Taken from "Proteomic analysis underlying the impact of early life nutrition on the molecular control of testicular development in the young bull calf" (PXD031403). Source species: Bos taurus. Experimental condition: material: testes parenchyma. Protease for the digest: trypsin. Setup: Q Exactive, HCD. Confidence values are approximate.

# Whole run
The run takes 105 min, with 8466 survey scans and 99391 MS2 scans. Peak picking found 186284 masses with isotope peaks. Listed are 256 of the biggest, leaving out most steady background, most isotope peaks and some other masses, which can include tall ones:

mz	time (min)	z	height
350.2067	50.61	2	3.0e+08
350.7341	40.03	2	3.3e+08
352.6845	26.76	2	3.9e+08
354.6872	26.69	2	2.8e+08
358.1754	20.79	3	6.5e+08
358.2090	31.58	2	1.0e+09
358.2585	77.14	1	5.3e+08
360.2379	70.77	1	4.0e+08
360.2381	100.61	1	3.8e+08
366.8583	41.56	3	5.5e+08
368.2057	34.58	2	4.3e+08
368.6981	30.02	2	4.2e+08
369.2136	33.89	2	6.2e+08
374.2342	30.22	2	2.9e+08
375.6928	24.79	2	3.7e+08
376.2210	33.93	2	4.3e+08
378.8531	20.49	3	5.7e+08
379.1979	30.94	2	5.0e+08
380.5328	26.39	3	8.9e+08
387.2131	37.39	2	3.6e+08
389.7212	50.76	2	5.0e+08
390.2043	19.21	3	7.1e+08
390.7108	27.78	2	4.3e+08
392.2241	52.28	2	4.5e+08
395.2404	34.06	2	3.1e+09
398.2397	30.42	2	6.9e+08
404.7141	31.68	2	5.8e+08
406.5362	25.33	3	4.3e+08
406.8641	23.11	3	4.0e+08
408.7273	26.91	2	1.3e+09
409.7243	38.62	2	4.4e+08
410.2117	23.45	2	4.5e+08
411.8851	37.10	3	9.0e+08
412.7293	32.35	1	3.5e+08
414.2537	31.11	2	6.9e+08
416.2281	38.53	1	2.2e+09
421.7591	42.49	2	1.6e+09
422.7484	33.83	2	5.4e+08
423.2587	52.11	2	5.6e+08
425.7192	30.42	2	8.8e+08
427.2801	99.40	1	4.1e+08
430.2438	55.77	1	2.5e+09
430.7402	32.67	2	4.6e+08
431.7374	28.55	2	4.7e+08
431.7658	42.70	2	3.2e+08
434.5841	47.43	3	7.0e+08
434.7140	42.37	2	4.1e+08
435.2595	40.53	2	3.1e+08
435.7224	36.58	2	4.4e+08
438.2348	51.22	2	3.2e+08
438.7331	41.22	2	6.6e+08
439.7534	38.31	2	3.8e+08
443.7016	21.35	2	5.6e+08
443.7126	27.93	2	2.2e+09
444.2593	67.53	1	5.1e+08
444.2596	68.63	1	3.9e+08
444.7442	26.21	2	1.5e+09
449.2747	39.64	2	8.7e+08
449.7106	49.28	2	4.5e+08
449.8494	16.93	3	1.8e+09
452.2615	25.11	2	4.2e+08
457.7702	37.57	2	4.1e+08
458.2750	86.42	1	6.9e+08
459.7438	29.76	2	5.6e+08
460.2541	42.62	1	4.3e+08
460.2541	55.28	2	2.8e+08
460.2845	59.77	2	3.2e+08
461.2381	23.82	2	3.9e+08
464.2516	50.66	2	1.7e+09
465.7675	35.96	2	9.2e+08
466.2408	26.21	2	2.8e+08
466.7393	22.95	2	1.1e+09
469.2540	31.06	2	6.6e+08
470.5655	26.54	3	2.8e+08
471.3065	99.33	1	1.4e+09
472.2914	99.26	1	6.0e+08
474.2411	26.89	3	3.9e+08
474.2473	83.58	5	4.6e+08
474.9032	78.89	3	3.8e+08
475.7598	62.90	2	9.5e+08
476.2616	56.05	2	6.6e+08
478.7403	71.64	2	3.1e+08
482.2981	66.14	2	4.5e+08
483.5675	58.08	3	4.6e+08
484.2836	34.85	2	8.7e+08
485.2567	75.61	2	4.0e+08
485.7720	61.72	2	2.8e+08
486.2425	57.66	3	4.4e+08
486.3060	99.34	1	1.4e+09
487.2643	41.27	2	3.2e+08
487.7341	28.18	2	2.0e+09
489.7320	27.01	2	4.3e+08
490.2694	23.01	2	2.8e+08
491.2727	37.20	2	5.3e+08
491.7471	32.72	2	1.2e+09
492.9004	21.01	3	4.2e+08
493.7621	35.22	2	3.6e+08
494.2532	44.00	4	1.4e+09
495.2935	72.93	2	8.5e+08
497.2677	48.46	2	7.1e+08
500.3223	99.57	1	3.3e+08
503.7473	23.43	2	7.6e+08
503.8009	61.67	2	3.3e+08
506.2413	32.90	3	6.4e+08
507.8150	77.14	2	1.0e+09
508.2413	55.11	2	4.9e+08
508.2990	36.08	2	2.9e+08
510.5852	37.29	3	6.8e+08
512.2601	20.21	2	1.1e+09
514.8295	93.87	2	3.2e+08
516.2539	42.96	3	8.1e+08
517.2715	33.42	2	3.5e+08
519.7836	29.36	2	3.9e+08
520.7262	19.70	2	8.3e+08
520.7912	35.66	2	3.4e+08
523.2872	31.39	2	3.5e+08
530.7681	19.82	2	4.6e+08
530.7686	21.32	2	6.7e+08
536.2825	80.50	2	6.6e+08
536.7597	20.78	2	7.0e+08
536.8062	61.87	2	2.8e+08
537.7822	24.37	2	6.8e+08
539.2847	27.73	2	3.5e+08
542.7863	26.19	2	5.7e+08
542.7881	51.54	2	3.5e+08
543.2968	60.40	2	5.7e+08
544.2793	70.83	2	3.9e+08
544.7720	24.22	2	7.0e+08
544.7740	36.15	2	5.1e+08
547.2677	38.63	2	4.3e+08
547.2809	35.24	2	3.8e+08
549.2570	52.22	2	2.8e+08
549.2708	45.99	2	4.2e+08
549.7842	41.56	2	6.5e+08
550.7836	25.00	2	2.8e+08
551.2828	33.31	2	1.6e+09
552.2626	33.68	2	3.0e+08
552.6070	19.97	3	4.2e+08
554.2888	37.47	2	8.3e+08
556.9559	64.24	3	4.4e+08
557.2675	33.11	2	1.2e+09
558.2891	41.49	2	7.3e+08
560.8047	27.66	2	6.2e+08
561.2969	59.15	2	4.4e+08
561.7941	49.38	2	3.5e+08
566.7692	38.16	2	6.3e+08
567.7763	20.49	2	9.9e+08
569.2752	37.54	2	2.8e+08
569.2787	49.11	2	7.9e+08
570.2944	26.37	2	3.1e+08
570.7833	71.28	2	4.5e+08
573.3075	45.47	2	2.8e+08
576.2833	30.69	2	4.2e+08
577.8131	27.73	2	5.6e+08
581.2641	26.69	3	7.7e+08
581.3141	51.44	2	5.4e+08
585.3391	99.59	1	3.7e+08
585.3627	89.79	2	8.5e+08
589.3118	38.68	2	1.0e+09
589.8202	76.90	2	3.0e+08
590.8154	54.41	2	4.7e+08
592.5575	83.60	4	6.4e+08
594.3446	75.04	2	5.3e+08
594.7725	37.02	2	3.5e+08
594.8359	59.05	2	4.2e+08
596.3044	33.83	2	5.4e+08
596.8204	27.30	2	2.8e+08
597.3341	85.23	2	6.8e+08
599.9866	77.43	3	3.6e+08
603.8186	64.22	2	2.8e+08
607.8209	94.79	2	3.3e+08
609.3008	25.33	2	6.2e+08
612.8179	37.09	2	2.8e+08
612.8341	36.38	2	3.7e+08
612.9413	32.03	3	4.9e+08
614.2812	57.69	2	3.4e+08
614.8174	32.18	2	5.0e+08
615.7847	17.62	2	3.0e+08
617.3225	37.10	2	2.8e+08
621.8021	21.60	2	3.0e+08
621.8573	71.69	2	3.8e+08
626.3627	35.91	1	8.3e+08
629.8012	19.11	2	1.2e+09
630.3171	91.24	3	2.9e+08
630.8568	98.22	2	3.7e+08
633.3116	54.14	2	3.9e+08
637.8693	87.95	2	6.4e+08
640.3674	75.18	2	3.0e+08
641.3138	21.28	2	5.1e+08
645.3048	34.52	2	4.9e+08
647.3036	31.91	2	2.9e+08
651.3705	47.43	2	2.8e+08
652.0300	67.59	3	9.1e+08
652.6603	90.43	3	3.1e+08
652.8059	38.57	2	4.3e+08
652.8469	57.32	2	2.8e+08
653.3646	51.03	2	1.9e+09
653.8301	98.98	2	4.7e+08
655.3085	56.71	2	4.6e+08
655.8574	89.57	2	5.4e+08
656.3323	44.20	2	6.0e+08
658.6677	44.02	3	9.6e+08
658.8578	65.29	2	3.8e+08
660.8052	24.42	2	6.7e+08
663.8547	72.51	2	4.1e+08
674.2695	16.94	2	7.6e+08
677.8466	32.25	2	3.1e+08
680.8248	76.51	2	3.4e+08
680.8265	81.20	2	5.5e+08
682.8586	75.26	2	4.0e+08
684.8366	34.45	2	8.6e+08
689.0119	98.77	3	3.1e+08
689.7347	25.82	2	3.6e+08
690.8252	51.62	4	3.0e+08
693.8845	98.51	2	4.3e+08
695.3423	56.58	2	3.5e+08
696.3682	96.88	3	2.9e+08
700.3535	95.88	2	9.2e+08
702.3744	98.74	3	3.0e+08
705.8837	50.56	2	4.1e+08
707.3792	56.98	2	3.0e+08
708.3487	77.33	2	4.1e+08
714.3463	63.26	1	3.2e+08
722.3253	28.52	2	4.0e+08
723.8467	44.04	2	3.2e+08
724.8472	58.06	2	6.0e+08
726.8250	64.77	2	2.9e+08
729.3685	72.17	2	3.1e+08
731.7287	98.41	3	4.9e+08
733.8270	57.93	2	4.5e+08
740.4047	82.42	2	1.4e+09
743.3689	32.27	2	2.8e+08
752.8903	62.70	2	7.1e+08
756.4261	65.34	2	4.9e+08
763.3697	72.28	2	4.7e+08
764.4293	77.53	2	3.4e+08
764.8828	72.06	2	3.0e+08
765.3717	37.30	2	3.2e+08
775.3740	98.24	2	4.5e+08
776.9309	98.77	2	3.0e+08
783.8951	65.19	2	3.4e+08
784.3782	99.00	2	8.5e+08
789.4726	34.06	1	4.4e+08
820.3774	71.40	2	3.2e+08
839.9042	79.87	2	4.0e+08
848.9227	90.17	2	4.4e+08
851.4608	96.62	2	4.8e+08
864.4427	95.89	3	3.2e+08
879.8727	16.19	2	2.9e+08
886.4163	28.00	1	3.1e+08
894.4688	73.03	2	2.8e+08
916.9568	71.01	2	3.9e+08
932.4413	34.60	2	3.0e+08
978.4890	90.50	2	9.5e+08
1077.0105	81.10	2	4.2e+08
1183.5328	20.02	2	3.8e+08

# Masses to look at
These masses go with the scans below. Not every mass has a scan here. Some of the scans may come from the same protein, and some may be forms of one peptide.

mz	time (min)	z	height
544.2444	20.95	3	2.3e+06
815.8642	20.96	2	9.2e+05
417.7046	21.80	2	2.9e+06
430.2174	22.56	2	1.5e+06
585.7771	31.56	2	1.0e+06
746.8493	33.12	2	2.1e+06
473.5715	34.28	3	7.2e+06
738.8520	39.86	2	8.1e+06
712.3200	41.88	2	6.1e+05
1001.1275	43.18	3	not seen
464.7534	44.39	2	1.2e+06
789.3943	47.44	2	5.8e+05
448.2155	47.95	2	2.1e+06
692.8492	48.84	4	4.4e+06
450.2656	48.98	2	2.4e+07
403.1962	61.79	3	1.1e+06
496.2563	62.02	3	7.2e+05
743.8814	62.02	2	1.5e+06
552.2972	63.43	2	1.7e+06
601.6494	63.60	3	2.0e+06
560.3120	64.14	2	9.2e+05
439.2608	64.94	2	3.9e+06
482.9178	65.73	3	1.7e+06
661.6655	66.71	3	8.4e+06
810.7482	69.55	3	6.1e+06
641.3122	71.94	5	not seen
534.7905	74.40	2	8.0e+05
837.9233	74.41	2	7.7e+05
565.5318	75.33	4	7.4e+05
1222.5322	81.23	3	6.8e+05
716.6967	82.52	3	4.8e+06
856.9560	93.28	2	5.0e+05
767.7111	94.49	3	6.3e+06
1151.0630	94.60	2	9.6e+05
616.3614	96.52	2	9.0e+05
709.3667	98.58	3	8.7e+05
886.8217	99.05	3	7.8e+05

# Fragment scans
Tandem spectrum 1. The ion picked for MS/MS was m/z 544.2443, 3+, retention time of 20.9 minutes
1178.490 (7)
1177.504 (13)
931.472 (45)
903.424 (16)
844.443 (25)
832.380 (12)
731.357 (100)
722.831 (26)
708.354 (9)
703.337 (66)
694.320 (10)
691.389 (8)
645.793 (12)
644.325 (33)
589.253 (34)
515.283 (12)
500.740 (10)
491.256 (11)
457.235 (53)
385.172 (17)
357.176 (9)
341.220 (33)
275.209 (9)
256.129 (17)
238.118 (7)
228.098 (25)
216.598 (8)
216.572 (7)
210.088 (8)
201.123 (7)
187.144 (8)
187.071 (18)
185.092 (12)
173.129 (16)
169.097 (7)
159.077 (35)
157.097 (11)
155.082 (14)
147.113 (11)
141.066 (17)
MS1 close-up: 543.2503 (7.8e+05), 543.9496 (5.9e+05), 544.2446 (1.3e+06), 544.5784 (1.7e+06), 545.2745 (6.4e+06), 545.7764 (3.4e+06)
What each peak is: {"147.113": "y1", "159.077": "a2", "187.071": "b2", "275.209": "y2", "589.253": "y11++", "645.793": "y12++", "694.320": "y13++", "722.831": "y14++", "1177.504": "y11"}
Assignment: GEGPIGAEDDNEGDKK
Estimated probability: 0.90
Close rivals: none
Protein: Eukaryotic translation initiation factor 5B (EIF5B, F1N6Y7)

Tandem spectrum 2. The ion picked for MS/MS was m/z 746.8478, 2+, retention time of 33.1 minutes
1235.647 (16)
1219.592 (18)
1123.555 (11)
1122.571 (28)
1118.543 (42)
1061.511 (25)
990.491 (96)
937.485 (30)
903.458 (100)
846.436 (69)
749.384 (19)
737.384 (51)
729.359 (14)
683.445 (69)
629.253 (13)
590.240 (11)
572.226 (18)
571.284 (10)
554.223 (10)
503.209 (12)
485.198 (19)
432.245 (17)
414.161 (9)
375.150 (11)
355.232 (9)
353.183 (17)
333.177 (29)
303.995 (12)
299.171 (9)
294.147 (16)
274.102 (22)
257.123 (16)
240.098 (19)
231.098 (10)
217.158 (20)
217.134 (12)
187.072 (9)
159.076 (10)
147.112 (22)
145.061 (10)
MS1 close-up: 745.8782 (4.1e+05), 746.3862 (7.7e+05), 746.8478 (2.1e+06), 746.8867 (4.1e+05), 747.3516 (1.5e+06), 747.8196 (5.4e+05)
What each peak is: {"145.061": "b2", "147.112": "y1", "159.076": "int TG", "187.072": "int GE", "231.098": "int ET", "274.102": "b3", "333.177": "y3", "375.150": "b4", "414.161": "b5-H2O", "432.245": "y4", "485.198": "b6-H2O", "503.209": "b6", "571.284": "int PP(ox)GFVG", "572.226": "b7-H2O", "590.240": "b7", "629.253": "b8-H2O", "749.384": "y7", "846.436": "y8", "903.458": "y9", "990.491": "y10", "1118.543": "y12", "1219.592": "y13"}
Assignment: SGETGASGPP(ox)GFVGEK
Estimated probability: 0.70
Close rivals: none
Protein: Collagen alpha-2(I) chain (COL1A2, P02465), if the peptide is right

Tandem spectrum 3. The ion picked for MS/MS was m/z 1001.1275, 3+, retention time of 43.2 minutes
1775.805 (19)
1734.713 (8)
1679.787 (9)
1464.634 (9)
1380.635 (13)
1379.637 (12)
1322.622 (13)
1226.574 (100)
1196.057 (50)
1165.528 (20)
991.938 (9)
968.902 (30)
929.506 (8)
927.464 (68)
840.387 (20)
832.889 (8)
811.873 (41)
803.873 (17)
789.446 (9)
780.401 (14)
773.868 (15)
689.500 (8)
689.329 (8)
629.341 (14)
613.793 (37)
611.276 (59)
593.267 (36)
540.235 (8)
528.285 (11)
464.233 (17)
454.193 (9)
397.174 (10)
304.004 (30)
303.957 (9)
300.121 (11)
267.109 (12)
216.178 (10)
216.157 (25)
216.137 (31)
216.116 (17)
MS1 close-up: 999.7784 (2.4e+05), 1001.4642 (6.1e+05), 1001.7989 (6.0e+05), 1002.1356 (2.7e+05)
What each peak is: {"300.121": "int P(ox)GE", "397.174": "int PP(ox)GE", "464.233": "y10++", "528.285": "y6", "540.235": "b7", "593.267": "b8-H2O", "611.276": "b8", "613.793": "y13++", "629.341": "y7", "811.873": "y17++", "840.387": "y18++", "927.464": "y10", "1196.057": "y25++", "1226.574": "y13", "1322.622": "b15", "1379.637": "b16", "1380.635": "b16 13C", "1679.787": "y18", "1775.805": "b20"}
Assignment: GPP(ox)GASGAPGPQGFQGPP(ox)GEP(ox)GEP(ox)GQTGPAGAR
Estimated probability: 0.35
Close rivals: none
Protein: Collagen alpha-2(I) chain (COL1A2, P02465), if the peptide is right

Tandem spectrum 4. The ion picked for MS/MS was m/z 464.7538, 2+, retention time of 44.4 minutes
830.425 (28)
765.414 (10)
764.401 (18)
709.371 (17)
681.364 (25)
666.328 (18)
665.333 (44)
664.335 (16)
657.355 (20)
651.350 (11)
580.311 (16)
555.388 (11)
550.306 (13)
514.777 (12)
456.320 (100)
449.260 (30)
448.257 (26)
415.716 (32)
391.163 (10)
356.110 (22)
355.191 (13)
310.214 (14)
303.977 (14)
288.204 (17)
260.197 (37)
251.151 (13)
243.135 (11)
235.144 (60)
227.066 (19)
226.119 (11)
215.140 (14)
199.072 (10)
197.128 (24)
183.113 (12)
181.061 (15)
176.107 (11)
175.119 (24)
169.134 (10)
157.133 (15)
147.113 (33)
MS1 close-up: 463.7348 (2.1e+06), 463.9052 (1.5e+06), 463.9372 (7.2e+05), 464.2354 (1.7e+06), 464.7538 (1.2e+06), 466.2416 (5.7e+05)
What each peak is: {"147.113": "y1", "227.066": "b2-H2O", "260.197": "y2", "310.214": "int PVL", "356.110": "b3-H2O", "456.320": "y4", "555.388": "y5"}
Assignment: EDEVPVLK
Estimated probability: 0.99
Close rivals: none
Protein: Eukaryotic translation initiation factor 5B (EIF5B, F1N6Y7)

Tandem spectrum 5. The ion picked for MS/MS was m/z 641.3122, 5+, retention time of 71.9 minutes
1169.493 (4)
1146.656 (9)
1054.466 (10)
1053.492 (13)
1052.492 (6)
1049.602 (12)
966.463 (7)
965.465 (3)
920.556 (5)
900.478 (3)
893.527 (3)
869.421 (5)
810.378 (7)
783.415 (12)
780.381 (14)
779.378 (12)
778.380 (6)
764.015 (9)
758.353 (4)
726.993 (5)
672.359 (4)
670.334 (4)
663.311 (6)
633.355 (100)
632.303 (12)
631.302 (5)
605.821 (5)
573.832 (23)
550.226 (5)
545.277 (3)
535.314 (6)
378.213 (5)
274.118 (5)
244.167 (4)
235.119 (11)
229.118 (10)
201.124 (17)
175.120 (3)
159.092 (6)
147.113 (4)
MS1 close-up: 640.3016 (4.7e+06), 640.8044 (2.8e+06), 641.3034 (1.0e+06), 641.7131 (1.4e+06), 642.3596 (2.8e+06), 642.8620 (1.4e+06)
What each peak is: {"175.120": "y1", "605.821": "y11++", "670.334": "b6", "726.993": "y20+++", "778.380": "b14++", "783.415": "b7"}
Assignment: LFGHSQLIQSDDDVGDHQPFANAHDVLAR
Estimated probability: 0.60
Close rivals: none
Protein: TMEM9 domain family member B (TMEM9B, F6RMD1), if the peptide is right

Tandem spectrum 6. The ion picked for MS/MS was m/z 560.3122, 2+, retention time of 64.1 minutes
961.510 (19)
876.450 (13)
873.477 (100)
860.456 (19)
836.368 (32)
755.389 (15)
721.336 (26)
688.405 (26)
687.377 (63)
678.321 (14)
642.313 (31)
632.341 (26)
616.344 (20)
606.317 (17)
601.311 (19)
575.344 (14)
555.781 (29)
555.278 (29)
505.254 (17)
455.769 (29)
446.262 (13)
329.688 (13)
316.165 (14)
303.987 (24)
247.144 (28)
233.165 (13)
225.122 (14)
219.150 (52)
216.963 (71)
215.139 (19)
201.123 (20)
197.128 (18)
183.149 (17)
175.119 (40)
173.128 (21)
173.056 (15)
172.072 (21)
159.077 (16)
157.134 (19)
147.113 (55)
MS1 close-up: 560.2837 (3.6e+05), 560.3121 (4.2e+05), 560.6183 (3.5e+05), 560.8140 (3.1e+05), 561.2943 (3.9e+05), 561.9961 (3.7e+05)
What each peak is: {"175.119": "y1", "219.150": "a2", "247.144": "b2", "316.165": "b3-H2O", "616.344": "y5", "687.377": "y6", "873.477": "y8"}
Assignment: VFSVAELQAR
Estimated probability: 0.90
Close rivals: none
Protein: Trafficking protein particle complex subunit 5 (TRAPPC5, F1MSD6)

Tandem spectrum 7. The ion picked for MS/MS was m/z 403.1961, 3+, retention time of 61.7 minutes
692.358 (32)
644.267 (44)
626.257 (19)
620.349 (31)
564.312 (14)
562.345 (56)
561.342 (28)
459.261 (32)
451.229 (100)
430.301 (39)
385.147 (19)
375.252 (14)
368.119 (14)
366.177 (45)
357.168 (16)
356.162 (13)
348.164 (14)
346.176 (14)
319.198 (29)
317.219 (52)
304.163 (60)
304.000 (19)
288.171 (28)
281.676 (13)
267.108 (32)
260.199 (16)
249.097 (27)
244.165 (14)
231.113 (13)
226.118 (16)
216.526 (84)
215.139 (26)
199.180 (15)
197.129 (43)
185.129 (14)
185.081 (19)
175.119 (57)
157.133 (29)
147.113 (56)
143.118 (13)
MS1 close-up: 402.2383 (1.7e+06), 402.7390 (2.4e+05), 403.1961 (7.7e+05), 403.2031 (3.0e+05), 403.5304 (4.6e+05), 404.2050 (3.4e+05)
What each peak is: {"175.119": "y1", "226.118": "y3++", "249.097": "b2-H2O", "267.108": "b2", "304.163": "y2", "348.164": "b3-H2O", "366.177": "b3", "451.229": "y3", "564.312": "y4", "626.257": "b5-H2O", "644.267": "b5"}
Assignment: EHVYDLFER
Estimated probability: 0.99
Close rivals: none
Protein: Spliceosome associated factor 3, U4/U6 recycling protein (SART3, A0ABI0NTJ2)

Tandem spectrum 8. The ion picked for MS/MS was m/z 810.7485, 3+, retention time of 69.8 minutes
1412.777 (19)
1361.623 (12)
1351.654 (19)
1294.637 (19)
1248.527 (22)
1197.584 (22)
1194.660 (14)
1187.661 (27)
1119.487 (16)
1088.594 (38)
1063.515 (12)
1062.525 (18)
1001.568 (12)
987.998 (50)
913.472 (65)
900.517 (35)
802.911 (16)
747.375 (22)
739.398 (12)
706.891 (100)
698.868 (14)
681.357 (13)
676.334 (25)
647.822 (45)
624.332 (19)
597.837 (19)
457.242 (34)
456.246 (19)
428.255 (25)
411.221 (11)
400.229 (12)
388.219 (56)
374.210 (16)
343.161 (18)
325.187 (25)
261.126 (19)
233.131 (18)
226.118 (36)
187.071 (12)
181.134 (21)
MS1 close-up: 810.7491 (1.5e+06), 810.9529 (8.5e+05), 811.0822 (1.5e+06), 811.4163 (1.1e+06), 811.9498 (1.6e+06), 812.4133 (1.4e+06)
What each peak is: {"187.071": "b2", "343.161": "b4", "388.219": "y4", "456.246": "b5", "457.242": "y10++", "647.822": "y14++", "676.334": "y15++", "739.398": "b8", "802.911": "y18++", "913.472": "y10", "987.998": "y22++", "1197.584": "y13", "1294.637": "y14", "1351.654": "y15"}
Assignment: GEVGLP(ox)GLSGPVGPP(ox)GNP(ox)GANGLP(ox)GAK
Estimated probability: 0.40
Close rivals: none
Protein: Collagen alpha-2(I) chain (COL1A2, P02465), if the peptide is right

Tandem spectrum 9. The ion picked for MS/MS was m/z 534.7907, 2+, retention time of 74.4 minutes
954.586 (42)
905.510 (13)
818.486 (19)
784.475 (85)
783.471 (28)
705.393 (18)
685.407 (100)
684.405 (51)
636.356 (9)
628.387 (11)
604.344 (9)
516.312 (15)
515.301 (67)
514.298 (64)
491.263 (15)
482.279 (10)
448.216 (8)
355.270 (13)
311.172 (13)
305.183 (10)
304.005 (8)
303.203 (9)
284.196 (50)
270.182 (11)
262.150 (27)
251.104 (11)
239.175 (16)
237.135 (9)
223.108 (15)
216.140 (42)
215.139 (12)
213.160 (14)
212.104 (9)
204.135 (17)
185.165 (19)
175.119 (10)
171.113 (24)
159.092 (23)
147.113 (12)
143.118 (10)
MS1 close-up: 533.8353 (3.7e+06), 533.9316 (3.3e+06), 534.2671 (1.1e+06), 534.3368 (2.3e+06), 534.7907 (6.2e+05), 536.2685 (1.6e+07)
What each peak is: {"147.113": "y1", "159.092": "Imm-W", "204.135": "y2", "223.108": "a2", "251.104": "b2", "305.183": "y3", "491.263": "y4", "604.344": "y5", "705.393": "y6", "818.486": "y7", "905.510": "y8"}
Assignment: YSLTIWTGK
Estimated probability: 0.99
Close rivals: none
Protein: Family with sequence similarity 151 member B (FAM151B, A0A3Q1N8K4)
Likely co-fragmented peptide: IGIVGLPNVGK/2 at m/z 533.84, with b2 171.113, b3 284.196, y3 303.203, y5 514.298, y7 684.405, y8 783.471

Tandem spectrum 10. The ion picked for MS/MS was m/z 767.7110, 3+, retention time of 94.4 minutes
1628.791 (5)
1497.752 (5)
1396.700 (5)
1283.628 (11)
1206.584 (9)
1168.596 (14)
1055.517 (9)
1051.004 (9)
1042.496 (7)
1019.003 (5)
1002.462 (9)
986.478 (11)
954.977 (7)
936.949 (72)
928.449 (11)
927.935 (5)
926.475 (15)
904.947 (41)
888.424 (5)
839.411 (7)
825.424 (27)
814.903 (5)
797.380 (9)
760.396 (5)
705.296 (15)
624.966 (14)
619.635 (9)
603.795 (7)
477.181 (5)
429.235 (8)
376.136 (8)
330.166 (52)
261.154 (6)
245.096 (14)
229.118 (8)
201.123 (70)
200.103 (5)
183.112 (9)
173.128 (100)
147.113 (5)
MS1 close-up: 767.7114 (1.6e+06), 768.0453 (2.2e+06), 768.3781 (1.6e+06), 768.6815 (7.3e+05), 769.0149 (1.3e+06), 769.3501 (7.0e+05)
What each peak is: {"147.113": "y1", "173.128": "a2", "183.112": "b2-H2O", "201.123": "b2", "229.118": "int VE", "245.096": "int PM(ox)", "330.166": "b3", "376.136": "int PM(ox)M", "429.235": "b4", "477.181": "int PM(ox)MT", "705.296": "int PM(ox)MTLD", "814.903": "y13++", "825.424": "y6", "888.424": "y14++", "904.947": "y15-CH4SO++", "926.475": "y7", "927.935": "y15-H2O++", "936.949": "y15++", "986.478": "y16++", "1019.003": "y17-CH4SO++", "1042.496": "y17-NH3++", "1051.004": "y17++", "1055.517": "y8", "1168.596": "y9", "1283.628": "y10", "1396.700": "y11", "1497.752": "y12", "1628.791": "y13"}
Assignment: TVEVPM(ox)MTLDLETPYFRDK
Estimated probability: 0.95
Close rivals: none
Protein: Serpin A3-5 (SERPINA3-5, A2I7N1)

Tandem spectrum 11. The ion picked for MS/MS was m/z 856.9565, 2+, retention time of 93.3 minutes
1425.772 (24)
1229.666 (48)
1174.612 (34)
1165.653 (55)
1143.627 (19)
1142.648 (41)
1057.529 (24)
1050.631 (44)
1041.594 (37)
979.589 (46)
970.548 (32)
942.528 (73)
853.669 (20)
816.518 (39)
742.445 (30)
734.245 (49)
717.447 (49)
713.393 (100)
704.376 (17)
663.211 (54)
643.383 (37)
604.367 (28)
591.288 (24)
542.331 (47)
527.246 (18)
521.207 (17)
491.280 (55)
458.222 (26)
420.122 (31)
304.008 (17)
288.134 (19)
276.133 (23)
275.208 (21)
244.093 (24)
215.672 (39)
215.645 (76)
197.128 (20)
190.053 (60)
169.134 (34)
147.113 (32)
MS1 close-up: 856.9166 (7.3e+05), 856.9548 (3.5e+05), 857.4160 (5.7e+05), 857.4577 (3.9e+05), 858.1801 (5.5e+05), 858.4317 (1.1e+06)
What each peak is: {"147.113": "y1", "288.134": "b2", "542.331": "y5", "643.383": "y6", "713.393": "y14++", "742.445": "y7", "970.548": "y9", "1041.594": "y10", "1229.666": "y12", "1425.772": "y14"}
Assignment: WTPVGMADLVTPAQVK
Estimated probability: 0.99
Close rivals: none
Protein: Cyclin-G-associated kinase (GAK, F1MIB2)

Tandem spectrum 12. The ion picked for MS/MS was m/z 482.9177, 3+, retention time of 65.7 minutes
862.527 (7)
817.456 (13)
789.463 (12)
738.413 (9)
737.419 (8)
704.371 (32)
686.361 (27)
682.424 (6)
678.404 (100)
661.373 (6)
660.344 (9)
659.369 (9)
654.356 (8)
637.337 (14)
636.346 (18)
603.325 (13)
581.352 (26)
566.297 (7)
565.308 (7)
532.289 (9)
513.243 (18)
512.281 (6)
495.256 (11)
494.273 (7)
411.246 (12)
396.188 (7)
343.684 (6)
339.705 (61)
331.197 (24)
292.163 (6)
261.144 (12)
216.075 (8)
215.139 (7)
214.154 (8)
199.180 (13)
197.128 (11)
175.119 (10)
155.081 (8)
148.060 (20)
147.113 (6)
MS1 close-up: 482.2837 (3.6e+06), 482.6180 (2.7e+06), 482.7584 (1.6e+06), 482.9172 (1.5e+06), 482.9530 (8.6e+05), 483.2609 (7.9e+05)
What each peak is: {"147.113": "y1", "331.197": "y3", "513.243": "b4", "659.369": "y7"}
Assignment: HFLDFQGSAIPSK
Estimated probability: 0.90
Close rivals: none
Protein: Prostaglandin reductase-3 (PTGR3, Q24K16)

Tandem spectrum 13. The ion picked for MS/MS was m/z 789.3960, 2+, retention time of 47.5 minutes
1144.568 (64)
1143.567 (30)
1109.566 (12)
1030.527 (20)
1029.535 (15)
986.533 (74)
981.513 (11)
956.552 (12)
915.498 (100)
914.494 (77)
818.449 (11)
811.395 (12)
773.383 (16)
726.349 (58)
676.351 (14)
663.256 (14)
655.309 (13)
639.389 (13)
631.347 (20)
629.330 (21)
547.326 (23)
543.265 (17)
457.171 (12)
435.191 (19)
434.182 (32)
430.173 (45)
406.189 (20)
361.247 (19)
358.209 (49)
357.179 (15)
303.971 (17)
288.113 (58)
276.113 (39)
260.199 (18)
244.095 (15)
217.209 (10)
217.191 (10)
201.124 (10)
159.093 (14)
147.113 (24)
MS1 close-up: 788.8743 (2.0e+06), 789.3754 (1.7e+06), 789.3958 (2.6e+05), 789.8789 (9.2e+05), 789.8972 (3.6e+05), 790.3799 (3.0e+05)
What each peak is: none
Assignment: unassigned

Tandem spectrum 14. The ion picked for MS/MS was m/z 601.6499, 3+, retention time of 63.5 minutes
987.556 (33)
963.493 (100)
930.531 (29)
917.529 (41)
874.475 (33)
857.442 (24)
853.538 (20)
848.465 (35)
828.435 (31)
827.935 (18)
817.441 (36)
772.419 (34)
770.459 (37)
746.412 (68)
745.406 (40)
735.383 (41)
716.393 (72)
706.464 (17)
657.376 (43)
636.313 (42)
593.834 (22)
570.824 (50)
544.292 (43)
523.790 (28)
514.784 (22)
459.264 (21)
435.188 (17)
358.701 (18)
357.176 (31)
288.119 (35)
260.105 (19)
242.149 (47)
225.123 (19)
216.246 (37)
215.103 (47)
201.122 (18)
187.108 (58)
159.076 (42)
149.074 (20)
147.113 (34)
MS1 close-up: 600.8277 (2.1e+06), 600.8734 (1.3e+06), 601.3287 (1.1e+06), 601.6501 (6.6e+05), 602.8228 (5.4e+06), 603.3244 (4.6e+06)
What each peak is: {"260.105": "b2", "358.701": "y6++", "716.393": "y6", "772.419": "y13++", "817.441": "y7", "827.935": "y14-NH3++", "828.435": "y14-NH3++ 13C", "930.531": "y8"}
Assignment: MQDLEAK(cam)LTPETLTR
Estimated probability: 0.35
Close rivals: none
Protein: Serpin A3-5 (SERPINA3-5, A2I7N1) (or a close relative), if the peptide is right

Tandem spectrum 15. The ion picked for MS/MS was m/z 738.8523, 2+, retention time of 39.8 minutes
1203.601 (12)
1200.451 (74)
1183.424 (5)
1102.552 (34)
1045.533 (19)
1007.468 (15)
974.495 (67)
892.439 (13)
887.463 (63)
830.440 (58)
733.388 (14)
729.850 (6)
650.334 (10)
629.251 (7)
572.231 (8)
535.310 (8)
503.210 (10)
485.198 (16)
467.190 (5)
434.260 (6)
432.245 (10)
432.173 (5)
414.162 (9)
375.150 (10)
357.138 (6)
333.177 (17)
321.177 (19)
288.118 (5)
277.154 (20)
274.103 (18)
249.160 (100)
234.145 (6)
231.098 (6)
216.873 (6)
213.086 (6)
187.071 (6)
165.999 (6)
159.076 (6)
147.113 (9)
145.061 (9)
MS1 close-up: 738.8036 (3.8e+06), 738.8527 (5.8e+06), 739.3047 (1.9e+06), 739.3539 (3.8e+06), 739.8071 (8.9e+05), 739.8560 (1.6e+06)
What each peak is: {"145.061": "b2", "147.113": "y1", "159.076": "int TG", "187.071": "int GE", "213.086": "int ET-H2O", "231.098": "int ET", "274.103": "b3", "288.118": "int GET", "333.177": "y3", "357.138": "b4-H2O", "375.150": "b4", "414.162": "b5-H2O", "432.173": "b5", "432.245": "y4", "485.198": "b6-H2O", "503.210": "b6", "572.231": "b7-H2O", "629.251": "b8-H2O", "729.850": "precursor-H2O++", "733.388": "y7", "830.440": "y8", "887.463": "y9", "974.495": "y10", "1045.533": "y11", "1102.552": "y12", "1203.601": "y13"}
Assignment: SGETGASGPPGFVGEK
Estimated probability: 0.99
Close rivals: none
Protein: Collagen alpha-2(I) chain (COL1A2, P02465)

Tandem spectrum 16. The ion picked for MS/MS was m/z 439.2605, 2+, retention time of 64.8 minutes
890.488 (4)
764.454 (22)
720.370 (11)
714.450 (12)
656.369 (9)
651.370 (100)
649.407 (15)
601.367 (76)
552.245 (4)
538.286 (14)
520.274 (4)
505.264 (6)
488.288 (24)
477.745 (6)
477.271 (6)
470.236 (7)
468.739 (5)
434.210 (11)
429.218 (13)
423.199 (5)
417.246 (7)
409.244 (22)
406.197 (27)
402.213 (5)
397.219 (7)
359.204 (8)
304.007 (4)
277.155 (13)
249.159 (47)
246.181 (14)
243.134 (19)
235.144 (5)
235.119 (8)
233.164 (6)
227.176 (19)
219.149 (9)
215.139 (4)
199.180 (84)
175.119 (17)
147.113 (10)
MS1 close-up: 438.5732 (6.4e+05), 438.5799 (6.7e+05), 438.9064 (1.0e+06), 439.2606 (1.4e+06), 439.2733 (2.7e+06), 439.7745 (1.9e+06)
What each peak is: {"175.119": "y1", "249.159": "a2", "277.155": "b2", "417.246": "y3", "488.288": "y4", "601.367": "y5", "714.450": "y6"}
Assignment: YLLALER
Estimated probability: 0.98
Close rivals: none
Protein: Spliceosome associated factor 3, U4/U6 recycling protein (SART3, A0ABI0NTJ2)

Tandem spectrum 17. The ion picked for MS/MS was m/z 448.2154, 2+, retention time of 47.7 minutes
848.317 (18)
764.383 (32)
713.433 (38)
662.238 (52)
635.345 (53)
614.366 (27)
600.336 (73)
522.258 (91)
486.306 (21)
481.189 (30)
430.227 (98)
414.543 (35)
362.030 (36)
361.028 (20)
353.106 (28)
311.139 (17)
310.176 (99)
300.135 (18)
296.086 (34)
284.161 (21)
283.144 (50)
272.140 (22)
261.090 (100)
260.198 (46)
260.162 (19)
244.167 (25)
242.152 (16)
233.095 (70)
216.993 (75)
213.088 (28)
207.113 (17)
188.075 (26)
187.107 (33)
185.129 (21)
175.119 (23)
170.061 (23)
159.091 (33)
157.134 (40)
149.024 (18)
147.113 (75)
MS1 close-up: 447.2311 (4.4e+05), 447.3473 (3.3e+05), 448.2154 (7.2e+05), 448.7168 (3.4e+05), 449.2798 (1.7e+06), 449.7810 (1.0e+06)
What each peak is: {"147.113": "y1", "233.095": "a2", "261.090": "b2", "310.176": "y2", "522.258": "y4", "635.345": "y5", "764.383": "y6"}
Assignment: MELPDYK
Estimated probability: 0.99
Close rivals: none
Protein: NADH dehydrogenase [ubiquinone] 1 beta subcomplex subunit 3 (NDUFB3, Q02365)

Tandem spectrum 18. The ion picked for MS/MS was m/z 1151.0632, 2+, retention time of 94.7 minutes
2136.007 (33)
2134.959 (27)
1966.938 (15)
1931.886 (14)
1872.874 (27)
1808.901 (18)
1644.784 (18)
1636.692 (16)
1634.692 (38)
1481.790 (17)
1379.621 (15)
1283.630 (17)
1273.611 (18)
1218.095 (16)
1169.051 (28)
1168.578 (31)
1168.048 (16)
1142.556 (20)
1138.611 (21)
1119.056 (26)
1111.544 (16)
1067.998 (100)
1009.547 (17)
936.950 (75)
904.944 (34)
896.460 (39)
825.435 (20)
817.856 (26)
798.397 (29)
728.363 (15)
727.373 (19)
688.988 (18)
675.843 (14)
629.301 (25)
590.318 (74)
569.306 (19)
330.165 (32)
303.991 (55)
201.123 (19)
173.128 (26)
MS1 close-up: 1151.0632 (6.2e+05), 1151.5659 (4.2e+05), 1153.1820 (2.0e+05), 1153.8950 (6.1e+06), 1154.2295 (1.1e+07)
The same neutral mass as scan 10, in a different charge state and at about the same time. A modification may sit on another residue here, which would move the fragments between the two sites. Shared peaks include that scan's b2, b3, y6, y9, y10 and y15++.
What each peak is: {"173.128": "a2", "201.123": "b2", "330.165": "b3", "728.363": "y5", "825.435": "y6", "904.944": "y15-CH4SO++", "936.950": "y15++", "1119.056": "precursor-CH4SO++", "1142.556": "precursor-NH3++", "1168.578": "y9", "1283.630": "y10", "1644.784": "y13", "1872.874": "y15"}
Assignment: TVEVPMM(ox)TLDLETPYFRDK
Estimated probability: 0.80
Close rivals: TVEVPM(ox)MTLDLETPYFRDK, probability 0.10
Protein: Serpin A3-5 (SERPINA3-5, A2I7N1)

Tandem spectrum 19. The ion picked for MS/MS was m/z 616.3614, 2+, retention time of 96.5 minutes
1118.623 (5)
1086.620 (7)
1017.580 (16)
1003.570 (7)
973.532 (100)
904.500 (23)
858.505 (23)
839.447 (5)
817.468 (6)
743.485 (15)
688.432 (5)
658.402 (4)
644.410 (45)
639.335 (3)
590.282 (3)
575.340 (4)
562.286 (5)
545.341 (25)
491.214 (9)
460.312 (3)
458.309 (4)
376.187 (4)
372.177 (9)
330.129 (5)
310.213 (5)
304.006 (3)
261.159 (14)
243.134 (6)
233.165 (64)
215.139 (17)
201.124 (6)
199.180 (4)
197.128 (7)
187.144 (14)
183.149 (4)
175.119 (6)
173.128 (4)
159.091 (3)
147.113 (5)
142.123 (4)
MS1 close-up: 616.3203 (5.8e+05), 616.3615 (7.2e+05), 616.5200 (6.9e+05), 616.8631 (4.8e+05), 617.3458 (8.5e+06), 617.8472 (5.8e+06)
What each peak is: {"147.113": "y1", "187.144": "a2", "197.128": "b2-H2O", "215.139": "b2", "310.213": "b3-H2O", "460.312": "y4", "575.340": "y5", "817.468": "y7", "904.500": "y8", "1017.580": "y9", "1118.623": "y10"}
Assignment: LTLSELDSIIK
Estimated probability: 0.99
Close rivals: none
Protein: Laminin subunit alpha-4 (LAMA4, A0A3Q1N9E9)
Likely co-fragmented peptide: FIDDVVSAVLR/2 at m/z 617.35, with y1 175.119, b2 261.159, b3 376.187, y4 458.309, b4 491.214, y5 545.341, b5 590.282, y6 644.410, y8 858.505, y9 973.532, y10 1086.620

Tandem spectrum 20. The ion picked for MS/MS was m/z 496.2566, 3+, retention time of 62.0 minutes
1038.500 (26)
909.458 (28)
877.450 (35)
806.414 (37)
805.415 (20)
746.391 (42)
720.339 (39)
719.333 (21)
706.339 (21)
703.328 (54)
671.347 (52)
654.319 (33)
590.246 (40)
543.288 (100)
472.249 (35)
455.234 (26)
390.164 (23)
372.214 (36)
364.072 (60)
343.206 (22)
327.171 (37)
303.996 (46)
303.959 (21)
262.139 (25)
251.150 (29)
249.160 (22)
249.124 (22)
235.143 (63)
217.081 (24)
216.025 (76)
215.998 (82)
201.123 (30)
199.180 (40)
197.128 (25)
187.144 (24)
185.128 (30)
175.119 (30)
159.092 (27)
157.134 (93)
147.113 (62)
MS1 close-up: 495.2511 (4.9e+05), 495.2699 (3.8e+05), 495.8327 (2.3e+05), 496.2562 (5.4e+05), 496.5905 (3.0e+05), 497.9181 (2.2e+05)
What each peak is: {"175.119": "y1", "327.171": "y6-H2O++", "343.206": "y3", "390.164": "b3", "472.249": "y4", "543.288": "y5", "590.246": "b5", "654.319": "y6-NH3", "671.347": "y6", "703.328": "b6"}
Assignment: PYEEALLQAEAPR
Estimated probability: 0.99
Close rivals: none
Protein: Spliceosome associated factor 3, U4/U6 recycling protein (SART3, A0ABI0NTJ2)

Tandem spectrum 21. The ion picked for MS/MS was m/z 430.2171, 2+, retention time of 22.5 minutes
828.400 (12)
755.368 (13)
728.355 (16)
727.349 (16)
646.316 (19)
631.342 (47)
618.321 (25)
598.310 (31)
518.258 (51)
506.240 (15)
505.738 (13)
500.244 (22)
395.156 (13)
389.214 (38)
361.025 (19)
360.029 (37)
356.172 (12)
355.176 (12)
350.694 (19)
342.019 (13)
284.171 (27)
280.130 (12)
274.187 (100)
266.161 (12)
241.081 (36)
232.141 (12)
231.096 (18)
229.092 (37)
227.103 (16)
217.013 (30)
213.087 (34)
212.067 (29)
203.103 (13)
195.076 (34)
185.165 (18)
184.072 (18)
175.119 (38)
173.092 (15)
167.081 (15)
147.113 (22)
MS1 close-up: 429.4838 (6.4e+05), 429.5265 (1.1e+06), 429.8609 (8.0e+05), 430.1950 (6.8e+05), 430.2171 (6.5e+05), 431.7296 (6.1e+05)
What each peak is: {"175.119": "y1", "212.067": "b2-NH3", "229.092": "b2", "274.187": "y2", "389.214": "y3", "500.244": "y4-H2O", "518.258": "y4", "631.342": "y5", "728.355": "y6-NH3"}
Assignment: NNIEDVR
Estimated probability: 0.99
Close rivals: none
Protein: Cyclin-G-associated kinase (GAK, F1MIB2)

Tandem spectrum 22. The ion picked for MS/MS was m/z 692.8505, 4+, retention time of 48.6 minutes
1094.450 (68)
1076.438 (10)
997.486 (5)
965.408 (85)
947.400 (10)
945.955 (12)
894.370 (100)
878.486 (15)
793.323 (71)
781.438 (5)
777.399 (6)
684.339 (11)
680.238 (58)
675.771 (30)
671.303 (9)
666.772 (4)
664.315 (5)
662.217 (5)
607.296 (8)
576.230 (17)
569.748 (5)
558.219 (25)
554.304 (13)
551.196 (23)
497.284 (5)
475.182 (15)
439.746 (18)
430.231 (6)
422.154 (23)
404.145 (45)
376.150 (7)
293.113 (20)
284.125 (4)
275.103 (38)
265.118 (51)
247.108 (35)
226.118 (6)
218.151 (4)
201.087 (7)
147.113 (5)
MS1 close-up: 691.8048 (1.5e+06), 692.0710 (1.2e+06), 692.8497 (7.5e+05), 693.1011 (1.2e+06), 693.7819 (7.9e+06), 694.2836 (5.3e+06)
What each peak is: {"439.746": "y10++", "497.284": "y5", "554.304": "y6", "607.296": "b6", "664.315": "b7", "777.399": "b8", "781.438": "y9", "878.486": "y10", "945.955": "b20++"}
Assignment: GHNGLQGLP(ox)GLAGHHGDQGAPGAVGPAGPR
Estimated probability: 0.35
Close rivals: none
Protein: Collagen alpha-2(I) chain (COL1A2, P02465), if the peptide is right

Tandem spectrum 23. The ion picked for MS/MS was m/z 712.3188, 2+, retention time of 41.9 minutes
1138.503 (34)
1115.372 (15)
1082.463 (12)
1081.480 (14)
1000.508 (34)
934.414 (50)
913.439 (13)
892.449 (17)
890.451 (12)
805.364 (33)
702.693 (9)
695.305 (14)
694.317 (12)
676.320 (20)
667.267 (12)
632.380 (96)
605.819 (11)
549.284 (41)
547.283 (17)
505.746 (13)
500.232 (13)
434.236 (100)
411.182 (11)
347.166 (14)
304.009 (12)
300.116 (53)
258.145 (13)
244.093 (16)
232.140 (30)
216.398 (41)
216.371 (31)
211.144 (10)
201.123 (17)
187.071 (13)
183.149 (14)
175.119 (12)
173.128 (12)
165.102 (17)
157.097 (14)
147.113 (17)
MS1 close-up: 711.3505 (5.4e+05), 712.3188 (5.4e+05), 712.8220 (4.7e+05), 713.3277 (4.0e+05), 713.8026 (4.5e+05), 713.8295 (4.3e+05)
What each peak is: {"157.097": "b2", "175.119": "y1", "232.140": "y2", "244.093": "int GEG", "258.145": "a3", "347.166": "y3", "547.283": "y5", "676.320": "y6", "805.364": "y7", "934.414": "y8", "1081.480": "y9", "1138.503": "y10"}
Assignment: VGEGFEEETVDGR
Estimated probability: 0.99
Close rivals: none
Protein: Cellular retinoic acid-binding protein 1 (CRABP1, P62964)

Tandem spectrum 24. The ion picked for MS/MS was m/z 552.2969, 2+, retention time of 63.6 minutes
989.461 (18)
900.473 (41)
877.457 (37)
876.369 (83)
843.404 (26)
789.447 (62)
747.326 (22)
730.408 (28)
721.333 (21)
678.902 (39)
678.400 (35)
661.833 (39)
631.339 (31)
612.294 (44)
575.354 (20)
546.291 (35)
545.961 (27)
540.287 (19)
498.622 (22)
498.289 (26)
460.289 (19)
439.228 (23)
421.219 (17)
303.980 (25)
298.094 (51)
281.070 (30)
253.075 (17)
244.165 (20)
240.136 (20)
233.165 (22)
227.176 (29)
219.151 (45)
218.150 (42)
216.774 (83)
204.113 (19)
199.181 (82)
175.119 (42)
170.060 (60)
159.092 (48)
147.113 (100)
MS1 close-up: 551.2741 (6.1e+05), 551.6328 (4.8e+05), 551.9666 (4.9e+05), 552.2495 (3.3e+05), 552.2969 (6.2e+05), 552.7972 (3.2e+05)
What each peak is: {"159.092": "Imm-W", "175.119": "y1", "575.354": "y5", "789.447": "y7", "900.473": "y8-NH3"}
Assignment: WQDVLSVTR
Estimated probability: 0.90
Close rivals: none
Protein: Tetratricopeptide repeat protein 38 (FLJ20699, Q0V7L6)

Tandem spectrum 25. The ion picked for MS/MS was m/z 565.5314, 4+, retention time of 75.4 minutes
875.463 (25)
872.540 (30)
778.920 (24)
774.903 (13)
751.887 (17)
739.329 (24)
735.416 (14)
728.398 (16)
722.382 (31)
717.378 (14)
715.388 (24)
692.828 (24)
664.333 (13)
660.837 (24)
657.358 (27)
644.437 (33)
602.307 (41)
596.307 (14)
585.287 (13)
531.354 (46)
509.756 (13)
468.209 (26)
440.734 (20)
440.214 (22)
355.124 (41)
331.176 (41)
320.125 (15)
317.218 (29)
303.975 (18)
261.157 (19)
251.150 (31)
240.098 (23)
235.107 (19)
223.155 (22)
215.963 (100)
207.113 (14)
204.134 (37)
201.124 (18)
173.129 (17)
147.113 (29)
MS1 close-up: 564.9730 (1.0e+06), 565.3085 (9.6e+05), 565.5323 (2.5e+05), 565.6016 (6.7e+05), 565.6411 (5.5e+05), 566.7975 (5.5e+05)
What each peak is: {"147.113": "y1", "440.734": "b8++", "657.358": "y5", "692.828": "b13++", "728.398": "y6", "875.463": "y7"}
Assignment: RVDSHTLASSNTDFAFSLYK
Estimated probability: 0.90
Close rivals: none
Protein: Serpin A3-5 (SERPINA3-5, A2I7N1)

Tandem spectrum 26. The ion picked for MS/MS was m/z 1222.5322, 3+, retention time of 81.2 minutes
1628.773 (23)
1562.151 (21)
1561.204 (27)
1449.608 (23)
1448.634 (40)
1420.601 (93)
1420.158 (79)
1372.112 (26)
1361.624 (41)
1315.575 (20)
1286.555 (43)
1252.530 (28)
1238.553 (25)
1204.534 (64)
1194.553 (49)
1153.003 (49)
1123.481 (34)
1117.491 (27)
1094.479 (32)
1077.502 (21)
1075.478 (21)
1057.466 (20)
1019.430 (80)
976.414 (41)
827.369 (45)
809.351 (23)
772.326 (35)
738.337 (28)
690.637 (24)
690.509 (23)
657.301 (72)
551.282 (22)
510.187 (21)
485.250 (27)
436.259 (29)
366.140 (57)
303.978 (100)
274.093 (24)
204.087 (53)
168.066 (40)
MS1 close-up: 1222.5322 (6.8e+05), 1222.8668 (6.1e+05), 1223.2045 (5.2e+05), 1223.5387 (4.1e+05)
What each peak is: {"485.250": "y3", "657.301": "y5", "772.326": "y6", "809.351": "b10-H2O", "827.369": "b10", "976.414": "y8", "1019.430": "y19++", "1094.479": "b13", "1123.481": "y9", "1153.003": "y22++", "1252.530": "y10", "1286.555": "y25++", "1361.624": "b16", "1448.634": "y29++", "1561.204": "y32++"}
Assignment: GSQGSQGPAGPP(ox)GPP(ox)GP(ox)PGPP(ox)GPSGGGYEFGFDGDFYR
Estimated probability: 0.15
Close rivals: GSQGSQGPAGPP(ox)GP(ox)PGPP(ox)GPP(ox)GPSGGGYEFGFDGDFYR, probability 0.15
Protein: Collagen alpha-2(I) chain (COL1A2, P02465), if the peptide is right

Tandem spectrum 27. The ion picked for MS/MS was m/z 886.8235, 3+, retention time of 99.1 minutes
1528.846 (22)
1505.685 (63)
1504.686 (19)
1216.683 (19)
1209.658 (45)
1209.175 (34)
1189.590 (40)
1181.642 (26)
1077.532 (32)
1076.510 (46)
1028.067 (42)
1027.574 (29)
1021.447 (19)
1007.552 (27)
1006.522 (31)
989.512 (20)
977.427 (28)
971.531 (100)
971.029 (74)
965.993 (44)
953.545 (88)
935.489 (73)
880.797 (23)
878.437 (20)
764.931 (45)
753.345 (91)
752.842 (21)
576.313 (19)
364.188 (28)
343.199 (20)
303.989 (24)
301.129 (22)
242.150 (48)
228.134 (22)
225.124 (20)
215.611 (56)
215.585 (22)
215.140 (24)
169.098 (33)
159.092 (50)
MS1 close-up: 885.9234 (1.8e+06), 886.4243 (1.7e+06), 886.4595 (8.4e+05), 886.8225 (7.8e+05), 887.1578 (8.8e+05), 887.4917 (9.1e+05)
What each peak is: {"225.124": "b2-NH3", "242.150": "b2", "343.199": "b3", "364.188": "int TYV", "576.313": "int PHLEV", "764.931": "y14++", "953.545": "y9", "971.029": "y18++", "971.531": "y18++ 13C", "1027.574": "y19++", "1181.642": "y11", "1209.175": "y22++", "1209.658": "b11-H2O", "1528.846": "y14"}
Assignment: LQTYVLPSIDPHLEVPPIVEVGSR
Estimated probability: 0.90
Close rivals: none
Protein: Intercellular adhesion molecule 1 (ICAM1, Q95132)

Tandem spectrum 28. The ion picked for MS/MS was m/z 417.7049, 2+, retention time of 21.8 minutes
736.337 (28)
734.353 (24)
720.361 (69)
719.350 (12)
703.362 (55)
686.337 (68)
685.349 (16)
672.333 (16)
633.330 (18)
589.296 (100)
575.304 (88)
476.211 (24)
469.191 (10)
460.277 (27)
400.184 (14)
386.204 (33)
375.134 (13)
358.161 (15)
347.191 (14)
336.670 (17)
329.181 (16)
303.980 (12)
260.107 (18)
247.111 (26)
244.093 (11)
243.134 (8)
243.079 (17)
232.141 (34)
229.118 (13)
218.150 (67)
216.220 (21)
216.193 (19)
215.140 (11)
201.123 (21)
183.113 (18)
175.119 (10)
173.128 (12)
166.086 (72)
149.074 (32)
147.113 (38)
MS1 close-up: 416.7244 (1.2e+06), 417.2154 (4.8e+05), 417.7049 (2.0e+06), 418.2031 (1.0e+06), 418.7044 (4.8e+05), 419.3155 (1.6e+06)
What each peak is: {"147.113": "y1", "201.123": "y2-NH3", "215.140": "int LE-CO", "218.150": "y2", "229.118": "int DL", "243.079": "b2-NH3", "243.134": "int LE", "244.093": "int QD", "260.107": "b2", "329.181": "y3-H2O", "347.191": "y3", "358.161": "int DLE", "375.134": "b3", "460.277": "y4", "575.304": "y5", "685.349": "y6-H2O", "686.337": "y6-NH3", "703.362": "y6"}
Assignment: MQDLEAK
Estimated probability: 0.99
Close rivals: none
Protein: Serpin A3-5 (SERPINA3-5, A2I7N1) (or a close relative)

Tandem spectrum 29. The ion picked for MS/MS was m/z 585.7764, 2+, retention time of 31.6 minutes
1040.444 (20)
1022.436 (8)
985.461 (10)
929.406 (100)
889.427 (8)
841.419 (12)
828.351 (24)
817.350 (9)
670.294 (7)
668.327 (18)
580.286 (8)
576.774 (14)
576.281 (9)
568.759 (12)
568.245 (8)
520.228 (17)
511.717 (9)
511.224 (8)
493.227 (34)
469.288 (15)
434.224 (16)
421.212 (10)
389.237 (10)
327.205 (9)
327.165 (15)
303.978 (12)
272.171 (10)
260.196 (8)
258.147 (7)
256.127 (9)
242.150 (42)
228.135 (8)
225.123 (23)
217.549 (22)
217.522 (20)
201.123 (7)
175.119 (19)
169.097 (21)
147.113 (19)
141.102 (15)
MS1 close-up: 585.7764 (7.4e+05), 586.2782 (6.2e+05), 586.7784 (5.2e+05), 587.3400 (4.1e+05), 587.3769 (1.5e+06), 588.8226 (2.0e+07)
What each peak is: {"147.113": "y1", "225.123": "b2-NH3", "242.150": "b2", "258.147": "y2-H2O", "434.224": "y4", "520.228": "y9-H2O++", "576.774": "precursor-H2O++", "668.327": "y6", "828.351": "y7", "929.406": "y8", "1040.444": "y9-NH3"}
Assignment: LQTC(cam)SFSAEK
Estimated probability: 0.99
Close rivals: none
Protein: Cathepsin F (CTSF, Q0VCU3)

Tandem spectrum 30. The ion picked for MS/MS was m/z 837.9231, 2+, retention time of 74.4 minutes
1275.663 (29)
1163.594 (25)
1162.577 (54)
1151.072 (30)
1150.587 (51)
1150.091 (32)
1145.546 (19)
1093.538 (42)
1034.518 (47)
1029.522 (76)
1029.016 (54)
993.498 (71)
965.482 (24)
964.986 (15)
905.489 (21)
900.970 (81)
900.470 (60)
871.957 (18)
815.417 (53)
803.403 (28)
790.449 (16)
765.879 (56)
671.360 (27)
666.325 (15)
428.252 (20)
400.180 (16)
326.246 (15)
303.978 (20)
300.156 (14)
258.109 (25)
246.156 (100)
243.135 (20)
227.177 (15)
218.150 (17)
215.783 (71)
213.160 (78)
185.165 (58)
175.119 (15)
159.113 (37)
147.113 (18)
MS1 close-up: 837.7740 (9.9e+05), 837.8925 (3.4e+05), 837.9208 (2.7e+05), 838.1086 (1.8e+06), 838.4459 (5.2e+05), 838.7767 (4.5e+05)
What each peak is: {"147.113": "y1", "218.150": "y2", "400.180": "b5", "790.449": "y8", "1034.518": "y10", "1145.546": "y11-NH3", "1162.577": "y11", "1275.663": "y12"}
Assignment: AAAGELQEDSGLMALAK
Estimated probability: 0.90
Close rivals: none
Protein: EF-hand domain-containing protein D1 (EFHD1, Q17QM6)

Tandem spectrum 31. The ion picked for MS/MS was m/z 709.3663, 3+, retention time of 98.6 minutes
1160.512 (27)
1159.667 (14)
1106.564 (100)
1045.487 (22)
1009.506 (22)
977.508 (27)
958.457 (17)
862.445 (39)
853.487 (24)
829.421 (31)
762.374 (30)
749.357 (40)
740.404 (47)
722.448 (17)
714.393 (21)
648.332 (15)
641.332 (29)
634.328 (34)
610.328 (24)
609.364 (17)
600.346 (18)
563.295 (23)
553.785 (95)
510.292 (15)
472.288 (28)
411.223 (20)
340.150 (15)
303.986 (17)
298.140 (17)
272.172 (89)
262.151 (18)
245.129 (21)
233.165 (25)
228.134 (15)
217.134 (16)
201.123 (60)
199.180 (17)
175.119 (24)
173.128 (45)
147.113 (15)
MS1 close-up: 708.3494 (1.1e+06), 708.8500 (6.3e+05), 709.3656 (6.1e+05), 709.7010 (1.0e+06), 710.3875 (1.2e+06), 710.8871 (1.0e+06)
What each peak is: {"175.119": "y1", "228.134": "y4-NH3++", "272.172": "y2", "298.140": "int PAE", "411.223": "int PAEI", "472.288": "y4", "510.292": "int PAEIV", "600.346": "y5", "609.364": "int PAEIVV", "641.332": "b6", "714.393": "y6", "740.404": "b7", "829.421": "y7", "853.487": "b8", "958.457": "y8", "1045.487": "y9", "1160.512": "y10"}
Assignment: MPAEIVVLLDSEDNQSLPR
Estimated probability: 0.99
Close rivals: none
Protein: Spindlin interactor and repressor of chromatin binding (SPINDOC, A0AAA9TQY3)

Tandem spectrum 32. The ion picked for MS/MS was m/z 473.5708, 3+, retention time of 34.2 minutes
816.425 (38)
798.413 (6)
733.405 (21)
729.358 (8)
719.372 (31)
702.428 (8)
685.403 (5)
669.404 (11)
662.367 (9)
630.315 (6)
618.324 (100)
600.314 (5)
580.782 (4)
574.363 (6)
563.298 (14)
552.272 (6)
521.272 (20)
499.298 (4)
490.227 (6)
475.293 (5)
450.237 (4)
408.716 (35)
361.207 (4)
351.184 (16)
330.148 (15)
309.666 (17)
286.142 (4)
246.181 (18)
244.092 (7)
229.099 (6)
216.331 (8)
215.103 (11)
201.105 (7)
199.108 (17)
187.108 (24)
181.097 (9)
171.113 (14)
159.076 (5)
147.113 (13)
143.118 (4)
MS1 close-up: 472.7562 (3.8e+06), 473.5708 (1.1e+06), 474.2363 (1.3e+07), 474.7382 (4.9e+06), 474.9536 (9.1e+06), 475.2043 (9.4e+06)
What each peak is: {"147.113": "y1", "244.092": "b2", "351.184": "y7-H2O++", "662.367": "y6", "719.372": "y7"}
Assignment: ENGLAGGTGDGLVMK
Estimated probability: 0.55
Close rivals: SAVGHEYVAEVEK as its M+1 isotope, probability 0.20
Protein: Zinc finger protein 775 (ZNF775, A0AAA9TM91), if the peptide is right
Likely co-fragmented peptide: MPTPPNYK/2 at m/z 474.24, with b2 229.099, b3 330.148, y4 521.272, y5 618.324, y7 816.425

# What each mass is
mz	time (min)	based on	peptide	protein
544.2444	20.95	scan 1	GEGPIGAEDDNEGDKK	EIF5B
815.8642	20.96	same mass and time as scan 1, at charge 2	GEGPIGAEDDNEGDKK	EIF5B
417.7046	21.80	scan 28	MQDLEAK	SERPINA3-5 (or a close relative)
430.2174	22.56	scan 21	NNIEDVR	GAK
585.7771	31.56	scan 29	LQTC(cam)SFSAEK	CTSF
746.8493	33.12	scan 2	SGETGASGPP(ox)GFVGEK (uncertain)	COL1A2, if the peptide is right
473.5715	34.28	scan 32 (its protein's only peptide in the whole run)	ENGLAGGTGDGLVMK (uncertain)	ZNF775, if the peptide is right (rests on one peptide)
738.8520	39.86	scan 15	SGETGASGPPGFVGEK	COL1A2
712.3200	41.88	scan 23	VGEGFEEETVDGR	CRABP1
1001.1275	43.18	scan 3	GPP(ox)GASGAPGPQGFQGPP(ox)GEP(ox)GEP(ox)GQTGPAGAR (only a guess)	COL1A2, if the peptide is right
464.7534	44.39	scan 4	EDEVPVLK	EIF5B
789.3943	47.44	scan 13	unlabelled	-
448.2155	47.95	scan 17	MELPDYK	NDUFB3
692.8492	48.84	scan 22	GHNGLQGLP(ox)GLAGHHGDQGAPGAVGPAGPR (only a guess)	COL1A2, if the peptide is right
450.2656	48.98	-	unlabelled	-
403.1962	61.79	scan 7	EHVYDLFER	SART3
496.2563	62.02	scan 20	PYEEALLQAEAPR	SART3
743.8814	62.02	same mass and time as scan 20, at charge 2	PYEEALLQAEAPR	SART3
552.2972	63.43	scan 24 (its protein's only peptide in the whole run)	WQDVLSVTR	Tetratricopeptide repeat protein 38 (Q0V7L6) (rests on one peptide)
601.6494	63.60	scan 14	MQDLEAK(cam)LTPETLTR (only a guess)	SERPINA3-5 (or a close relative), if the peptide is right
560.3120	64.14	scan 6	VFSVAELQAR	TRAPPC5
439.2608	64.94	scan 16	YLLALER	SART3
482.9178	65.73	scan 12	HFLDFQGSAIPSK	PTGR3
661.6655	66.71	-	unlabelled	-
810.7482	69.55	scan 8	GEVGLP(ox)GLSGPVGPP(ox)GNP(ox)GANGLP(ox)GAK (only a guess)	COL1A2, if the peptide is right
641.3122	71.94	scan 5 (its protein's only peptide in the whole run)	LFGHSQLIQSDDDVGDHQPFANAHDVLAR (uncertain)	TMEM9B, if the peptide is right (rests on one peptide)
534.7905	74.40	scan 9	YSLTIWTGK	FAM151B
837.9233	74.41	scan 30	AAAGELQEDSGLMALAK	EFHD1
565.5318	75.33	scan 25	RVDSHTLASSNTDFAFSLYK	SERPINA3-5
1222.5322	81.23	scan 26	GSQGSQGPAGPP(ox)GPP(ox)GP(ox)PGPP(ox)GPSGGGYEFGFDGDFYR (only a guess)	COL1A2, if the peptide is right
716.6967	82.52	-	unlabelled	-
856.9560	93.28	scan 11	WTPVGMADLVTPAQVK	GAK
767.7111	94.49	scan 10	TVEVPM(ox)MTLDLETPYFRDK	SERPINA3-5
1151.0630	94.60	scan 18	TVEVPMM(ox)TLDLETPYFRDK (site uncertain)	SERPINA3-5
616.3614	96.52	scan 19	LTLSELDSIIK	LAMA4
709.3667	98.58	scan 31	MPAEIVVLLDSEDNQSLPR	SPINDOC
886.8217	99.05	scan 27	LQTYVLPSIDPHLEVPPIVEVGSR	ICAM1

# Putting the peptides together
- Scans 1 and 4: 2 peptides of Eukaryotic translation initiation factor 5B (EIF5B, F1N6Y7). These scans cover residues 300-315 and 952-959 of its 1223 residues.
- Scans 7, 16 and 20: 3 peptides of Spliceosome associated factor 3, U4/U6 recycling protein (SART3, A0ABI0NTJ2). These scans cover residues 167-175, 297-309 and 385-391 of its 965 residues.
- Scans 10, 18, 25 and 28: 3 peptides of Serpin A3-5 (SERPINA3-5, A2I7N1). These scans cover residues 37-56, 232-250 and 277-283 of its 411 residues. 1 of the peptides could also come from a close relative. Scan 14 may belong here too.
- Scans 11 and 21: 2 peptides of Cyclin-G-associated kinase (GAK, F1MIB2). These scans cover residues 422-428 and 1206-1221 of its 1268 residues.